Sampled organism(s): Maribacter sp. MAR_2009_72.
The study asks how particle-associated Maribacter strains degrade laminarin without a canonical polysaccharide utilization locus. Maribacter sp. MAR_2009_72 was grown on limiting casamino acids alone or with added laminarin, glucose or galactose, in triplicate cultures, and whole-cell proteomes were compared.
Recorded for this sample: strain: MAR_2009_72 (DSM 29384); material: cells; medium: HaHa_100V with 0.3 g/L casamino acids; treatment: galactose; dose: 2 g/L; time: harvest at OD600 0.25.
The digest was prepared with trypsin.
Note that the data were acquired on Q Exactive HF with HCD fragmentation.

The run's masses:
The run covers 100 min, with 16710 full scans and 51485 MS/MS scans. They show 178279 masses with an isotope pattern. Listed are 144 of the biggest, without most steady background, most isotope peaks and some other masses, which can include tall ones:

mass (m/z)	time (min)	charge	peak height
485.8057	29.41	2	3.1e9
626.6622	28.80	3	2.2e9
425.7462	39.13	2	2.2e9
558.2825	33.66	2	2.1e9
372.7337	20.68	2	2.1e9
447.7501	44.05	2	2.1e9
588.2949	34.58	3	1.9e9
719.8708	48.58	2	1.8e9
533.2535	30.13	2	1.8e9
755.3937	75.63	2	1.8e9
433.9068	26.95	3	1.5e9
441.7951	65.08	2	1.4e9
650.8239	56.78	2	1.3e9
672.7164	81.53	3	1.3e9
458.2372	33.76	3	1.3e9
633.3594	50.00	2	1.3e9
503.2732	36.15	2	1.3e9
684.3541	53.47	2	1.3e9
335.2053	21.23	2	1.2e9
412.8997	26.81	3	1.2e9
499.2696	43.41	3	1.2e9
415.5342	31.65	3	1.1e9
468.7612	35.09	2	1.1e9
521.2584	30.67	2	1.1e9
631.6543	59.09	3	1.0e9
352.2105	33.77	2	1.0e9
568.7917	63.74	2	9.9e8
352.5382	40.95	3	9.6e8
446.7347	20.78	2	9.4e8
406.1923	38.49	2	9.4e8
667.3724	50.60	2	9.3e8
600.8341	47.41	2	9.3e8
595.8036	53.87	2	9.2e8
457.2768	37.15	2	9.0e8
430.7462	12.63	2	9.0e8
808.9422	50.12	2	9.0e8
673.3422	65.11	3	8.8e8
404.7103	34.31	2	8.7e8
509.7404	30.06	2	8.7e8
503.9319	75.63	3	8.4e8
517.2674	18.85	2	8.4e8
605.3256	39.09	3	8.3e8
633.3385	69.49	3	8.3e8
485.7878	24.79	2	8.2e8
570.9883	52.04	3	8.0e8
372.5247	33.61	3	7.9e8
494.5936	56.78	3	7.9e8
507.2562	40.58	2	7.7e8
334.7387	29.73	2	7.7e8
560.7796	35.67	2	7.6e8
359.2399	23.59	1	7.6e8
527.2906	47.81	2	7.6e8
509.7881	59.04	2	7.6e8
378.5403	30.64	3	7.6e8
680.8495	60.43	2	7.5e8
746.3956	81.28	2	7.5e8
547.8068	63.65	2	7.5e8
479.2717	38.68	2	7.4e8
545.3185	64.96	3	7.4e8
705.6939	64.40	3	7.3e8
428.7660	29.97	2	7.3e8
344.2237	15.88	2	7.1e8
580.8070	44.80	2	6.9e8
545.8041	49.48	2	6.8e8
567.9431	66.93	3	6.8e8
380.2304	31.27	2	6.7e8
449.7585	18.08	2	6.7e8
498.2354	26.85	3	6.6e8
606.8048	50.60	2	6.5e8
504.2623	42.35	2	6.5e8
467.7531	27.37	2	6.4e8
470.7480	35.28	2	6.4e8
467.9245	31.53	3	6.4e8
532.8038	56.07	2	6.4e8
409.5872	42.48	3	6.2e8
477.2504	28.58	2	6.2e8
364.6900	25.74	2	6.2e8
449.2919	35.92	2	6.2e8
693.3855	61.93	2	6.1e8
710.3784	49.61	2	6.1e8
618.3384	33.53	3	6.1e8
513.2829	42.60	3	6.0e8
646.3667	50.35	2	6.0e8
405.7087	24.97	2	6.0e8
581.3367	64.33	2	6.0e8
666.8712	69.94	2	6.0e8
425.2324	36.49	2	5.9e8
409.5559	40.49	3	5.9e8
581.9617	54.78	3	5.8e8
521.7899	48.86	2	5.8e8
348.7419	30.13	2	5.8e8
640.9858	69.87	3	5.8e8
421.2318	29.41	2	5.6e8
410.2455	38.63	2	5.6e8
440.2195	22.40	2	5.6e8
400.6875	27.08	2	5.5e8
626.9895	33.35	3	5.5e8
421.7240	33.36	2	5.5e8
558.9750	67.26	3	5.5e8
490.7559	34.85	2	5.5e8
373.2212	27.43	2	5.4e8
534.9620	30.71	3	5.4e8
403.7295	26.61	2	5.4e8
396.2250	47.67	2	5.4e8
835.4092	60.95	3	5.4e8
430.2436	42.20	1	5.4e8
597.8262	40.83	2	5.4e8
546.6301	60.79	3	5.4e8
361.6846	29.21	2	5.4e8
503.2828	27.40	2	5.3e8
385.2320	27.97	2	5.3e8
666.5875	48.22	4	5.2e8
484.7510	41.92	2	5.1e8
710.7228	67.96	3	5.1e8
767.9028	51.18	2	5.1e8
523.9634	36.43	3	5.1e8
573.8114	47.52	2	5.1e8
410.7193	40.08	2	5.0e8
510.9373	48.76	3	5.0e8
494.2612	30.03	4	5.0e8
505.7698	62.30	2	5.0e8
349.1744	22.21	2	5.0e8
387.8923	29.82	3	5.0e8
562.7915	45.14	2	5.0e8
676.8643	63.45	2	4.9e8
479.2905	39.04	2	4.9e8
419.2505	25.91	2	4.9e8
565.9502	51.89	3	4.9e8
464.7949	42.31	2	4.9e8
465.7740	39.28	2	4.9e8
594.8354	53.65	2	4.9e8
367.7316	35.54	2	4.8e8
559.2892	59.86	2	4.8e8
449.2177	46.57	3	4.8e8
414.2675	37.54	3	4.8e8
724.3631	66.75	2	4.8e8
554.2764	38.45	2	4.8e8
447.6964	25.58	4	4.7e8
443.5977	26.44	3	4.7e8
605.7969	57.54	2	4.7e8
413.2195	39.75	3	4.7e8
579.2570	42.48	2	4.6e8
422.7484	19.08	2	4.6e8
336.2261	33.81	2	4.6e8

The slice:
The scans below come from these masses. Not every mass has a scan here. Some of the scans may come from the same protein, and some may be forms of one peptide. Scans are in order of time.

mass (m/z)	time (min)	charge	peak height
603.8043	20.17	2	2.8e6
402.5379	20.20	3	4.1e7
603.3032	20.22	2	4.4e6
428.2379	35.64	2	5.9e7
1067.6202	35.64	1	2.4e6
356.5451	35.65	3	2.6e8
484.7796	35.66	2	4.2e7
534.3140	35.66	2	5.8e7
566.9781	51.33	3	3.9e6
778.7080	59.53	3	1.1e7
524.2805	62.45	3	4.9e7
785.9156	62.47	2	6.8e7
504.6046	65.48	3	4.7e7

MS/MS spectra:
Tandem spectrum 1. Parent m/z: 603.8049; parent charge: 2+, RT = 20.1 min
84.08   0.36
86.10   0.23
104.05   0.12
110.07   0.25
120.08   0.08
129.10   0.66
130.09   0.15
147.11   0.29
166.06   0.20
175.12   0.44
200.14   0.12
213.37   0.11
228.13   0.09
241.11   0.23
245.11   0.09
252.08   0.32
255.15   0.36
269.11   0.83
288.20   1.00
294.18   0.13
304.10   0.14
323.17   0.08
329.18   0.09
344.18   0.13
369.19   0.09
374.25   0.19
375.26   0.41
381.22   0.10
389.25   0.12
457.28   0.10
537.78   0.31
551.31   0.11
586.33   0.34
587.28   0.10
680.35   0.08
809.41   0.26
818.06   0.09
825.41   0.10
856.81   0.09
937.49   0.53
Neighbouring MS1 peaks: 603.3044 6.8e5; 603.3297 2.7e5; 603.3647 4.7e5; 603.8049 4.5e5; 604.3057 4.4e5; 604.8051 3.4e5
What it could be:
1) MHKEEGLSFK as its M+1 isotope, firm
Protein: Glucosamine-6-phosphate deaminase (SAMN05192540_2504, A0A1H4Q855, Maribacter dokdonensis)
Peak annotations: 84.08 [Imm-K-NH3] | 86.10 [Imm-L/I] | 104.05 [Imm-M] | 110.07 [Imm-H] | 120.08 [Imm-F] | 129.10 [y1-H2O] | 130.09 [y1-NH3] | 147.11 [y1] | 241.11 [a2] | 269.11 [b2] | 294.18 [y2] | 381.22 [y3] | 537.78 [y9^2+] | 551.31 [y5] | 680.35 [y6] | 809.41 [y7] | 825.41 [b7] | 937.49 [y8]

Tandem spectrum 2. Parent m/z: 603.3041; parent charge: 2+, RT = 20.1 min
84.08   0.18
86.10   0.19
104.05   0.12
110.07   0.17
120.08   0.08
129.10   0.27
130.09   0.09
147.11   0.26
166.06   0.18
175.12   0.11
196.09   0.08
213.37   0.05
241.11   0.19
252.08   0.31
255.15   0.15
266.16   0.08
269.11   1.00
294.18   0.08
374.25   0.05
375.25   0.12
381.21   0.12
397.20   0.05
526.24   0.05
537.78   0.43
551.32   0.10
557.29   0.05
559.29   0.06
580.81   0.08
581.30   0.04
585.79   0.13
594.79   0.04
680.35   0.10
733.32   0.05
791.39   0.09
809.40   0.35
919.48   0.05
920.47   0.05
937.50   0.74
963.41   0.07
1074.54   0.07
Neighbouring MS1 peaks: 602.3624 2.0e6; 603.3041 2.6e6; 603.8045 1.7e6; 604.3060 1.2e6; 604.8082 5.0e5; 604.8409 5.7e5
What it could be:
1) MHKEEGLSFK, firm
Protein: Glucosamine-6-phosphate deaminase (SAMN05192540_2504, A0A1H4Q855, Maribacter dokdonensis)
Peak annotations: 84.08 [Imm-K-NH3] | 86.10 [Imm-L/I] | 104.05 [Imm-M] | 110.07 [Imm-H] | 120.08 [Imm-F] | 129.10 [y1-H2O] | 130.09 [y1-NH3] | 147.11 [y1] | 241.11 [a2] | 266.16 [internal HK] | 269.11 [b2] | 294.18 [y2] | 381.21 [y3] | 397.20 [b3] | 526.24 [b4] | 537.78 [y9^2+] | 551.32 [y5] | 594.79 [parent-NH3^2+] | 680.35 [y6] | 791.39 [y7-H2O] | 809.40 [y7] | 919.48 [y8-H2O] | 920.47 [y8-NH3] | 937.50 [y8] | 1074.54 [y9]

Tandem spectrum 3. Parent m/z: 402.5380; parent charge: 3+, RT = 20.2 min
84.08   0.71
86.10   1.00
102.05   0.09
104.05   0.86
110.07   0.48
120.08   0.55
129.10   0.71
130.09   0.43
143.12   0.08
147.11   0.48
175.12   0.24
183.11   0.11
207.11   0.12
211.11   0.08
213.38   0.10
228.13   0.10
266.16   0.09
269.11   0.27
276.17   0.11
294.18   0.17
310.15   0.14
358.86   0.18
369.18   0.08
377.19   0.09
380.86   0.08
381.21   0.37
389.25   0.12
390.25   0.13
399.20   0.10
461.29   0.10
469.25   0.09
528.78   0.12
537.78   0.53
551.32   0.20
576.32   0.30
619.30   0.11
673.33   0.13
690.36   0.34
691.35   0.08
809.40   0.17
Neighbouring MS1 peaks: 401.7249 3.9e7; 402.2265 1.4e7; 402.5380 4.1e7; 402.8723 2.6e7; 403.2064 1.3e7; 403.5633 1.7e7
The same neutral mass as scan 2, at another charge and at about the same time. Recurring here: scan 2's b2, y1, y2, y3, y5, y7 and y9^2+.
What it could be:
1) MHKEEGLSFK, firm
Protein: Glucosamine-6-phosphate deaminase (SAMN05192540_2504, A0A1H4Q855, Maribacter dokdonensis)
Peak annotations: 84.08 [Imm-K-NH3] | 86.10 [Imm-L/I] | 102.05 [Imm-E] | 104.05 [Imm-M] | 110.07 [Imm-H] | 120.08 [Imm-F] | 129.10 [y1-H2O] | 130.09 [y1-NH3] | 147.11 [y1] | 266.16 [internal HK] | 269.11 [b2] | 276.17 [y2-H2O] | 294.18 [y2] | 358.86 [y9^3+] | 381.21 [y3] | 469.25 [y8^2+] | 528.78 [y9-H2O^2+] | 537.78 [y9^2+] | 551.32 [y5] | 809.40 [y7]

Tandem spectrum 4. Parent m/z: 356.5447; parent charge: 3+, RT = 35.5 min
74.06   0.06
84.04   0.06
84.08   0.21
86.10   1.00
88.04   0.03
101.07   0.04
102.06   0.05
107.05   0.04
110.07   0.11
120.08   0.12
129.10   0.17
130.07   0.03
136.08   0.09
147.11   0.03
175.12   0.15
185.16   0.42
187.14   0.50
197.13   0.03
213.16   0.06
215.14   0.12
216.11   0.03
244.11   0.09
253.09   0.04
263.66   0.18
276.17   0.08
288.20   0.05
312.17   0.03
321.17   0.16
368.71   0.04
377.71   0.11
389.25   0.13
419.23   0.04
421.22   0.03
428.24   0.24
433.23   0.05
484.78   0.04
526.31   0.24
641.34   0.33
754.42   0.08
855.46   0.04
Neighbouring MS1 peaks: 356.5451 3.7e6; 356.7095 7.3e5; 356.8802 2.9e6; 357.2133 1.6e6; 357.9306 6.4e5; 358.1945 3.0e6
What it could be:
1) VITLDHITR, firm
Protein: Glucosamine-6-phosphate deaminase (SAMN05192540_2504, A0A1H4Q855, Maribacter dokdonensis)
Peak annotations: 74.06 [Imm-T] | 86.10 [Imm-L/I] | 88.04 [Imm-D] | 110.07 [Imm-H] | 175.12 [y1] | 185.16 [a2] | 187.14 [internal IT-CO] | 197.13 [internal IT-H2O] | 213.16 [b2] | 215.14 [internal IT] | 253.09 [internal DH] | 263.66 [y4^2+] | 276.17 [y2] | 312.17 [y5-H2O^2+] | 321.17 [y5^2+] | 368.71 [y6-H2O^2+] | 377.71 [y6^2+] | 389.25 [y3] | 419.23 [y7-H2O^2+] | 428.24 [y7^2+] | 484.78 [y8^2+] | 526.31 [y4] | 641.34 [y5] | 754.42 [y6] | 855.46 [y7]

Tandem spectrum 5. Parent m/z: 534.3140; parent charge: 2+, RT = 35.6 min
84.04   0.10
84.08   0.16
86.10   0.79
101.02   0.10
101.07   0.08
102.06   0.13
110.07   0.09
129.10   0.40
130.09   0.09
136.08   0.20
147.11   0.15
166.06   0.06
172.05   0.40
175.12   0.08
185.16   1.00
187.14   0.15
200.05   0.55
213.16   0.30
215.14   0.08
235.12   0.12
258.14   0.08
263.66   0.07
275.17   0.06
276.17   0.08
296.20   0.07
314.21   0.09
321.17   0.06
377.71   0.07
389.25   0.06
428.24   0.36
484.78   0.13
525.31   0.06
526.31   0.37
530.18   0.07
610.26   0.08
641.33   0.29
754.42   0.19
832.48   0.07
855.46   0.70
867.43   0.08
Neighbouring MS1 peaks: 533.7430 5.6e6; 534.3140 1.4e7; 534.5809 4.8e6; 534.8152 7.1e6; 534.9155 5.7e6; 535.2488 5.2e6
Same neutral mass as scan 4, at another charge and at about the same time. Recurring here: scan 4's y4^2+, y5, y5^2+, y6, y6^2+, y7, y7^2+ and y8^2+.
What it could be:
1) VITLDHITR, firm
Protein: Glucosamine-6-phosphate deaminase (SAMN05192540_2504, A0A1H4Q855, Maribacter dokdonensis)
Peak annotations: 86.10 [Imm-L/I] | 110.07 [Imm-H] | 175.12 [y1] | 185.16 [a2] | 187.14 [internal IT-CO] | 213.16 [b2] | 215.14 [internal IT] | 263.66 [y4^2+] | 276.17 [y2] | 296.20 [b3-H2O] | 314.21 [b3] | 321.17 [y5^2+] | 377.71 [y6^2+] | 389.25 [y3] | 428.24 [y7^2+] | 484.78 [y8^2+] | 525.31 [parent-H2O^2+] | 526.31 [y4] | 641.33 [y5] | 754.42 [y6] | 855.46 [y7]

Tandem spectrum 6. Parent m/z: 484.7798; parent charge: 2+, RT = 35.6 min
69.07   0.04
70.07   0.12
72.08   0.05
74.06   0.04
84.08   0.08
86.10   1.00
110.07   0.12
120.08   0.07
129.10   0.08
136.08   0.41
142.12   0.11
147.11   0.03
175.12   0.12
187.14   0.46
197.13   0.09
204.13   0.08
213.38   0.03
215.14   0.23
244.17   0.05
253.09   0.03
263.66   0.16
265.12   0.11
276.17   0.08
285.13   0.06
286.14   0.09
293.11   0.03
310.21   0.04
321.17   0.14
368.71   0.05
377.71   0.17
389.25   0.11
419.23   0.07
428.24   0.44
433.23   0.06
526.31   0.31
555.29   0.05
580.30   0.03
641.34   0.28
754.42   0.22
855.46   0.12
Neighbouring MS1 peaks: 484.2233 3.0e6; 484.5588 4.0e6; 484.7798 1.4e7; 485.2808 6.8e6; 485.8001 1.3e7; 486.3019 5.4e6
Against scan 4, the neutral mass is about 99.07 Da lighter. The two peak together, so the shorter may have broken off the longer in the ion source. Shared peaks include scan 4's y4, y4^2+, y5, y5^2+, y6, y6^2+, y7 and y7^2+.
What it could be:
1) ITLDHITR, firm
Protein: Glucosamine-6-phosphate deaminase (SAMN05192540_2504, A0A1H4Q855, Maribacter dokdonensis)
Peak annotations: 74.06 [Imm-T] | 86.10 [Imm-L/I] | 110.07 [Imm-H] | 175.12 [y1] | 187.14 [a2] | 197.13 [b2-H2O] | 215.14 [b2] | 253.09 [internal DH] | 263.66 [y4^2+] | 276.17 [y2] | 310.21 [b3-H2O] | 321.17 [y5^2+] | 368.71 [y6-H2O^2+] | 377.71 [y6^2+] | 389.25 [y3] | 419.23 [y7-H2O^2+] | 428.24 [y7^2+] | 526.31 [y4] | 580.30 [b5] | 641.34 [y5] | 754.42 [y6] | 855.46 [y7]

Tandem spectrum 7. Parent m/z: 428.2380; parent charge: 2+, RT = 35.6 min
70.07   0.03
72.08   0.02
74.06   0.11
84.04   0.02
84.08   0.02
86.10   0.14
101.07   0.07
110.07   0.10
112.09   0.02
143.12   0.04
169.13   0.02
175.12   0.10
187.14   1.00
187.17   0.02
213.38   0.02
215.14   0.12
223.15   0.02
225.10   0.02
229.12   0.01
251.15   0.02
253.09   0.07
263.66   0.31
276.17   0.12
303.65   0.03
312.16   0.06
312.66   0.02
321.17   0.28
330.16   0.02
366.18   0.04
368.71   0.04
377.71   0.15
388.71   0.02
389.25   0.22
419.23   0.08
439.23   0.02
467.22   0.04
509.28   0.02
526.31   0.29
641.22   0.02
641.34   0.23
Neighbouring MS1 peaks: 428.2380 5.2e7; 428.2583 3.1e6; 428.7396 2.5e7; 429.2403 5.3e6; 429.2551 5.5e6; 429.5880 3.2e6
Relative to scan 6, the neutral mass is about 113.08 Da lighter. The two peak together, so the shorter may have broken off the longer in the ion source. Shared peaks include scan 6's y1, y2, y3, y4, y4^2+, y5, y5^2+ and y6^2+. Shifted by that mass: that scan's b5 to 467.22 (b4 here).
What it could be:
1) TLDHITR, firm
Protein: Glucosamine-6-phosphate deaminase (SAMN05192540_2504, A0A1H4Q855, Maribacter dokdonensis)
Peak annotations: 74.06 [a1] | 86.10 [Imm-L/I] | 110.07 [Imm-H] | 112.09 [Imm-R-NH3] | 175.12 [y1] | 187.14 [a2] | 215.14 [b2] | 223.15 [internal HI-CO] | 225.10 [internal DH-CO] | 229.12 [internal LD] | 251.15 [internal HI] | 253.09 [internal DH] | 263.66 [y4^2+] | 276.17 [y2] | 312.16 [y5-H2O^2+] | 312.66 [y5-NH3^2+] | 321.17 [y5^2+] | 330.16 [b3] | 366.18 [internal LDH] | 368.71 [y6-H2O^2+] | 377.71 [y6^2+] | 389.25 [y3] | 419.23 [parent-H2O^2+] | 439.23 [a4] | 467.22 [b4] | 509.28 [y4-NH3] | 526.31 [y4] | 641.34 [y5]

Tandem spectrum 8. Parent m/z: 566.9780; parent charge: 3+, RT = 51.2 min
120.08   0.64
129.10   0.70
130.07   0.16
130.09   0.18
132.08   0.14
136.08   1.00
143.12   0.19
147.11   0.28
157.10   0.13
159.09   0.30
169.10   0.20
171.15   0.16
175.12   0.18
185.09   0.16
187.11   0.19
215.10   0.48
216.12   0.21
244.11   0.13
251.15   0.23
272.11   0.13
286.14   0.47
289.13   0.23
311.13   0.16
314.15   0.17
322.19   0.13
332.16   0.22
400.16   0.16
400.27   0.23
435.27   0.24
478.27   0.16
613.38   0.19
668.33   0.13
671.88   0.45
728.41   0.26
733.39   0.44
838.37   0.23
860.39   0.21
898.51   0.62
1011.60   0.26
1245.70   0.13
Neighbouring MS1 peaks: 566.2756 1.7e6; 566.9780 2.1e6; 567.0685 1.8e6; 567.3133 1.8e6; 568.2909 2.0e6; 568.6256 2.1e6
What it could be:
1) VDAAPSFLGIDNVPRK, firm
Protein: Glucosamine-6-phosphate deaminase (SAMN05192540_2504, A0A1H4Q855, Maribacter dokdonensis)
Peak annotations: 120.08 [Imm-F] | 129.10 [y1-H2O] | 130.09 [y1-NH3] | 147.11 [y1] | 157.10 [internal PS-CO] | 169.10 [internal AP] | 185.09 [internal PS] | 187.11 [a2] | 215.10 [b2] | 286.14 [b3] | 314.15 [internal PSF-H2O] | 332.16 [internal PSF] | 400.27 [y3] | 613.38 [y5] | 671.88 [y12^2+] | 728.41 [y6] | 898.51 [y8] | 1011.60 [y9] | 1245.70 [y11]

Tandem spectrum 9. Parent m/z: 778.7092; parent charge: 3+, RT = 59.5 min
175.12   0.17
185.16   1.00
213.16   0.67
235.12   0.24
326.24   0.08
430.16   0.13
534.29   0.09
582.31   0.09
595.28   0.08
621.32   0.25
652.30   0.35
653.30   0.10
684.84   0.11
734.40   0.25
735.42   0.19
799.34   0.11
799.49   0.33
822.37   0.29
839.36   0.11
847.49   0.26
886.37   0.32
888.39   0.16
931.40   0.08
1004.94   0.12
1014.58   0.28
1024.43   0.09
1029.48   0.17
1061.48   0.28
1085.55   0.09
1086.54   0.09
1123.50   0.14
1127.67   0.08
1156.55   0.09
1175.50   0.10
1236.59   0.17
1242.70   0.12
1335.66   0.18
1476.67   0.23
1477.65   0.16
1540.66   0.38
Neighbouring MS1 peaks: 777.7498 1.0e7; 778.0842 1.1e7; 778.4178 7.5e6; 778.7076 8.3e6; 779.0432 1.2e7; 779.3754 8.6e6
What it could be:
1) VIIFSPHPDDDVISM[Oxidation]GGTFDR, firm
Protein: Glucosamine-6-phosphate deaminase (SAMN05192540_2504, A0A1H4Q855, Maribacter dokdonensis)
Peak annotations: 175.12 [y1] | 185.16 [a2] | 213.16 [b2] | 235.12 [internal PH] | 326.24 [b3] | 595.28 [y5] | 652.30 [y6] | 799.34 [y7] | 822.37 [y8-CH4SO] | 839.36 [y15^2+] | 886.37 [y8] | 931.40 [y17^2+] | 1004.94 [y18^2+] | 1029.48 [y19-CH4SO^2+] | 1061.48 [y19^2+] | 1236.59 [b11] | 1335.66 [b12] | 1476.67 [y14-CH4SO] | 1540.66 [y14]

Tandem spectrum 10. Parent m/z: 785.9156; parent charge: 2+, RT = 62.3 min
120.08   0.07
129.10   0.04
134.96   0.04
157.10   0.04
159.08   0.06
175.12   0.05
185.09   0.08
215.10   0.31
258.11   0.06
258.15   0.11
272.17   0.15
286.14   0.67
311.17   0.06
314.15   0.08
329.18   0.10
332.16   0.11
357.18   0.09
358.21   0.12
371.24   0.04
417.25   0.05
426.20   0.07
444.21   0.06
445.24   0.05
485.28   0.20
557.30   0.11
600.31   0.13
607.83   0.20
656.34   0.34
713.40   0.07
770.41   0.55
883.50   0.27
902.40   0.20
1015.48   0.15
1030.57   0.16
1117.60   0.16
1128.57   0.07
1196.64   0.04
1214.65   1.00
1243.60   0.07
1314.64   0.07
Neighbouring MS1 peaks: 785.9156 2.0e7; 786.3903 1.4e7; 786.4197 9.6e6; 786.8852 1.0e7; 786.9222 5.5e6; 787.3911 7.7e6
Relative to scan 8, this peptide measures about 128.10 Da lighter. Shared peaks include that scan's b2 and b3. Moved by the same mass: scan 8's y3 to 272.17 (y2 here), y5 to 485.28 (y4 here), y6 to 600.31 (y5 here), y8 to 770.41 (y7 here), y9 to 883.50 (y8 here).
What it could be:
1) VDAAPSFLGIDNVPR, firm
Protein: Glucosamine-6-phosphate deaminase (SAMN05192540_2504, A0A1H4Q855, Maribacter dokdonensis)
Peak annotations: 120.08 [Imm-F] | 157.10 [internal PS-CO] | 175.12 [y1] | 185.09 [internal PS] | 215.10 [b2] | 258.11 [internal DAA] | 258.15 [a3] | 272.17 [y2] | 286.14 [b3] | 311.17 [internal NVP] | 314.15 [internal PSF-H2O] | 329.18 [a4] | 332.16 [internal PSF] | 357.18 [b4] | 371.24 [y3] | 426.20 [internal DNVP] | 445.24 [internal PSFL] | 485.28 [y4] | 600.31 [y5] | 607.83 [y11^2+] | 713.40 [y6] | 770.41 [y7] | 883.50 [y8] | 1030.57 [y9] | 1117.60 [y10] | 1196.64 [y11-H2O] | 1214.65 [y11]

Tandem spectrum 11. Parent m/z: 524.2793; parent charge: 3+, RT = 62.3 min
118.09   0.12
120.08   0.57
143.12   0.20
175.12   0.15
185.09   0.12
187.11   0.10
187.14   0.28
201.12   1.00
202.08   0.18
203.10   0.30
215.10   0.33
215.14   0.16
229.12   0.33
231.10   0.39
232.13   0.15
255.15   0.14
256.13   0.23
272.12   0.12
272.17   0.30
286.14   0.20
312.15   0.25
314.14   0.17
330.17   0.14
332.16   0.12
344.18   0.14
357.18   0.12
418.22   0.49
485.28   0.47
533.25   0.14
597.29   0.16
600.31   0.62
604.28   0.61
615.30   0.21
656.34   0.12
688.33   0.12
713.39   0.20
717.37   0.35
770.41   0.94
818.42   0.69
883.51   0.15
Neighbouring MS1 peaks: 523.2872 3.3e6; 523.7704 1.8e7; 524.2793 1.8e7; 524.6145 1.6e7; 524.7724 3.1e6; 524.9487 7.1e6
Same neutral mass as scan 10, at another charge and at about the same time. Recurring here: that scan's b4, y1, y2, y4, y5, y6, y7 and y8.
What it could be:
1) VDAAPSFLGIDNVPR, firm
Protein: Glucosamine-6-phosphate deaminase (SAMN05192540_2504, A0A1H4Q855, Maribacter dokdonensis)
Peak annotations: 120.08 [Imm-F] | 175.12 [y1] | 187.11 [a2] | 215.10 [b2] | 255.15 [y2-NH3] | 256.13 [internal APS] | 272.17 [y2] | 286.14 [b3] | 332.16 [internal PSF] | 357.18 [b4] | 485.28 [y4] | 600.31 [y5] | 688.33 [b7] | 713.39 [y6] | 770.41 [y7] | 883.51 [y8]

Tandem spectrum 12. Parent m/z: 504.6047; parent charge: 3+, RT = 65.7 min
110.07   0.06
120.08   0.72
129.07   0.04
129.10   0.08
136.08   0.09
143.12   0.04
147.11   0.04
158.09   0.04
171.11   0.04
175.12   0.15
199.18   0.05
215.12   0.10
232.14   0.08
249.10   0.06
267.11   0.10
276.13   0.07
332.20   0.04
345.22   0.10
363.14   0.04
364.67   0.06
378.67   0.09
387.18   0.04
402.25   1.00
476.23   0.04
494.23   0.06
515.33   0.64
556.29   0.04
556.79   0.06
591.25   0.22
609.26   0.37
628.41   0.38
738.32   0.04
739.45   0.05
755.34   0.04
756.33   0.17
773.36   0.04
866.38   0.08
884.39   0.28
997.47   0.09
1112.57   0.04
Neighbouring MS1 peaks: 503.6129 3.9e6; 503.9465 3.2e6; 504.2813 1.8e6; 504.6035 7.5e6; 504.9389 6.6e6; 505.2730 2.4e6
What it could be:
1) EHGGLDFQLLGIGR, firm
Protein: Glucosamine-6-phosphate deaminase (SAMN05192540_2504, A0A1H4Q855, Maribacter dokdonensis)
Peak annotations: 110.07 [Imm-H] | 120.08 [Imm-F] | 143.12 [internal GL-CO] | 158.09 [y1-NH3] | 171.11 [internal GL] | 175.12 [y1] | 215.12 [y2-NH3] | 232.14 [y2] | 249.10 [b2-H2O] | 267.11 [b2] | 276.13 [internal FQ] | 345.22 [y3] | 363.14 [b4-H2O] | 378.67 [b7^2+] | 402.25 [y4] | 476.23 [b5-H2O] | 494.23 [b5] | 515.33 [y5] | 591.25 [b6-H2O] | 609.26 [b6] | 628.41 [y6] | 738.32 [b7-H2O] | 739.45 [y7-NH3] | 756.33 [b7] | 866.38 [b8-H2O] | 884.39 [b8] | 997.47 [b9]

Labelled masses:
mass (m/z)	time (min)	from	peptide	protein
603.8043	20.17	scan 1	MHKEEGLSFK as its M+1 isotope	Glucosamine-6-phosphate deaminase (A0A1H4Q855)
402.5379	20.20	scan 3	MHKEEGLSFK	Glucosamine-6-phosphate deaminase (A0A1H4Q855)
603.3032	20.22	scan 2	MHKEEGLSFK	Glucosamine-6-phosphate deaminase (A0A1H4Q855)
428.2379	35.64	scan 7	TLDHITR	Glucosamine-6-phosphate deaminase (A0A1H4Q855)
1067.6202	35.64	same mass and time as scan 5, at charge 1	VITLDHITR	Glucosamine-6-phosphate deaminase (A0A1H4Q855)
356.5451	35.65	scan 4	VITLDHITR	Glucosamine-6-phosphate deaminase (A0A1H4Q855)
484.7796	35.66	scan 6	ITLDHITR	Glucosamine-6-phosphate deaminase (A0A1H4Q855)
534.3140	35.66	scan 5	VITLDHITR	Glucosamine-6-phosphate deaminase (A0A1H4Q855)
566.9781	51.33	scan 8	VDAAPSFLGIDNVPRK	Glucosamine-6-phosphate deaminase (A0A1H4Q855)
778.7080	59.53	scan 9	VIIFSPHPDDDVISM[Oxidation]GGTFDR	Glucosamine-6-phosphate deaminase (A0A1H4Q855)
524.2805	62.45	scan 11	VDAAPSFLGIDNVPR	Glucosamine-6-phosphate deaminase (A0A1H4Q855)
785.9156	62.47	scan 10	VDAAPSFLGIDNVPR	Glucosamine-6-phosphate deaminase (A0A1H4Q855)
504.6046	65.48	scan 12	EHGGLDFQLLGIGR	Glucosamine-6-phosphate deaminase (A0A1H4Q855)

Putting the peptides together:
- Scans 1, 2, 3, 4, 5, 6, 7, 8, 9, 10, 11 and 12: 8 peptides of Glucosamine-6-phosphate deaminase (SAMN05192540_2504, A0A1H4Q855, Maribacter dokdonensis). These scans cover residues 81-90, 155-168, 187-211 and 371-391 of its 642 residues.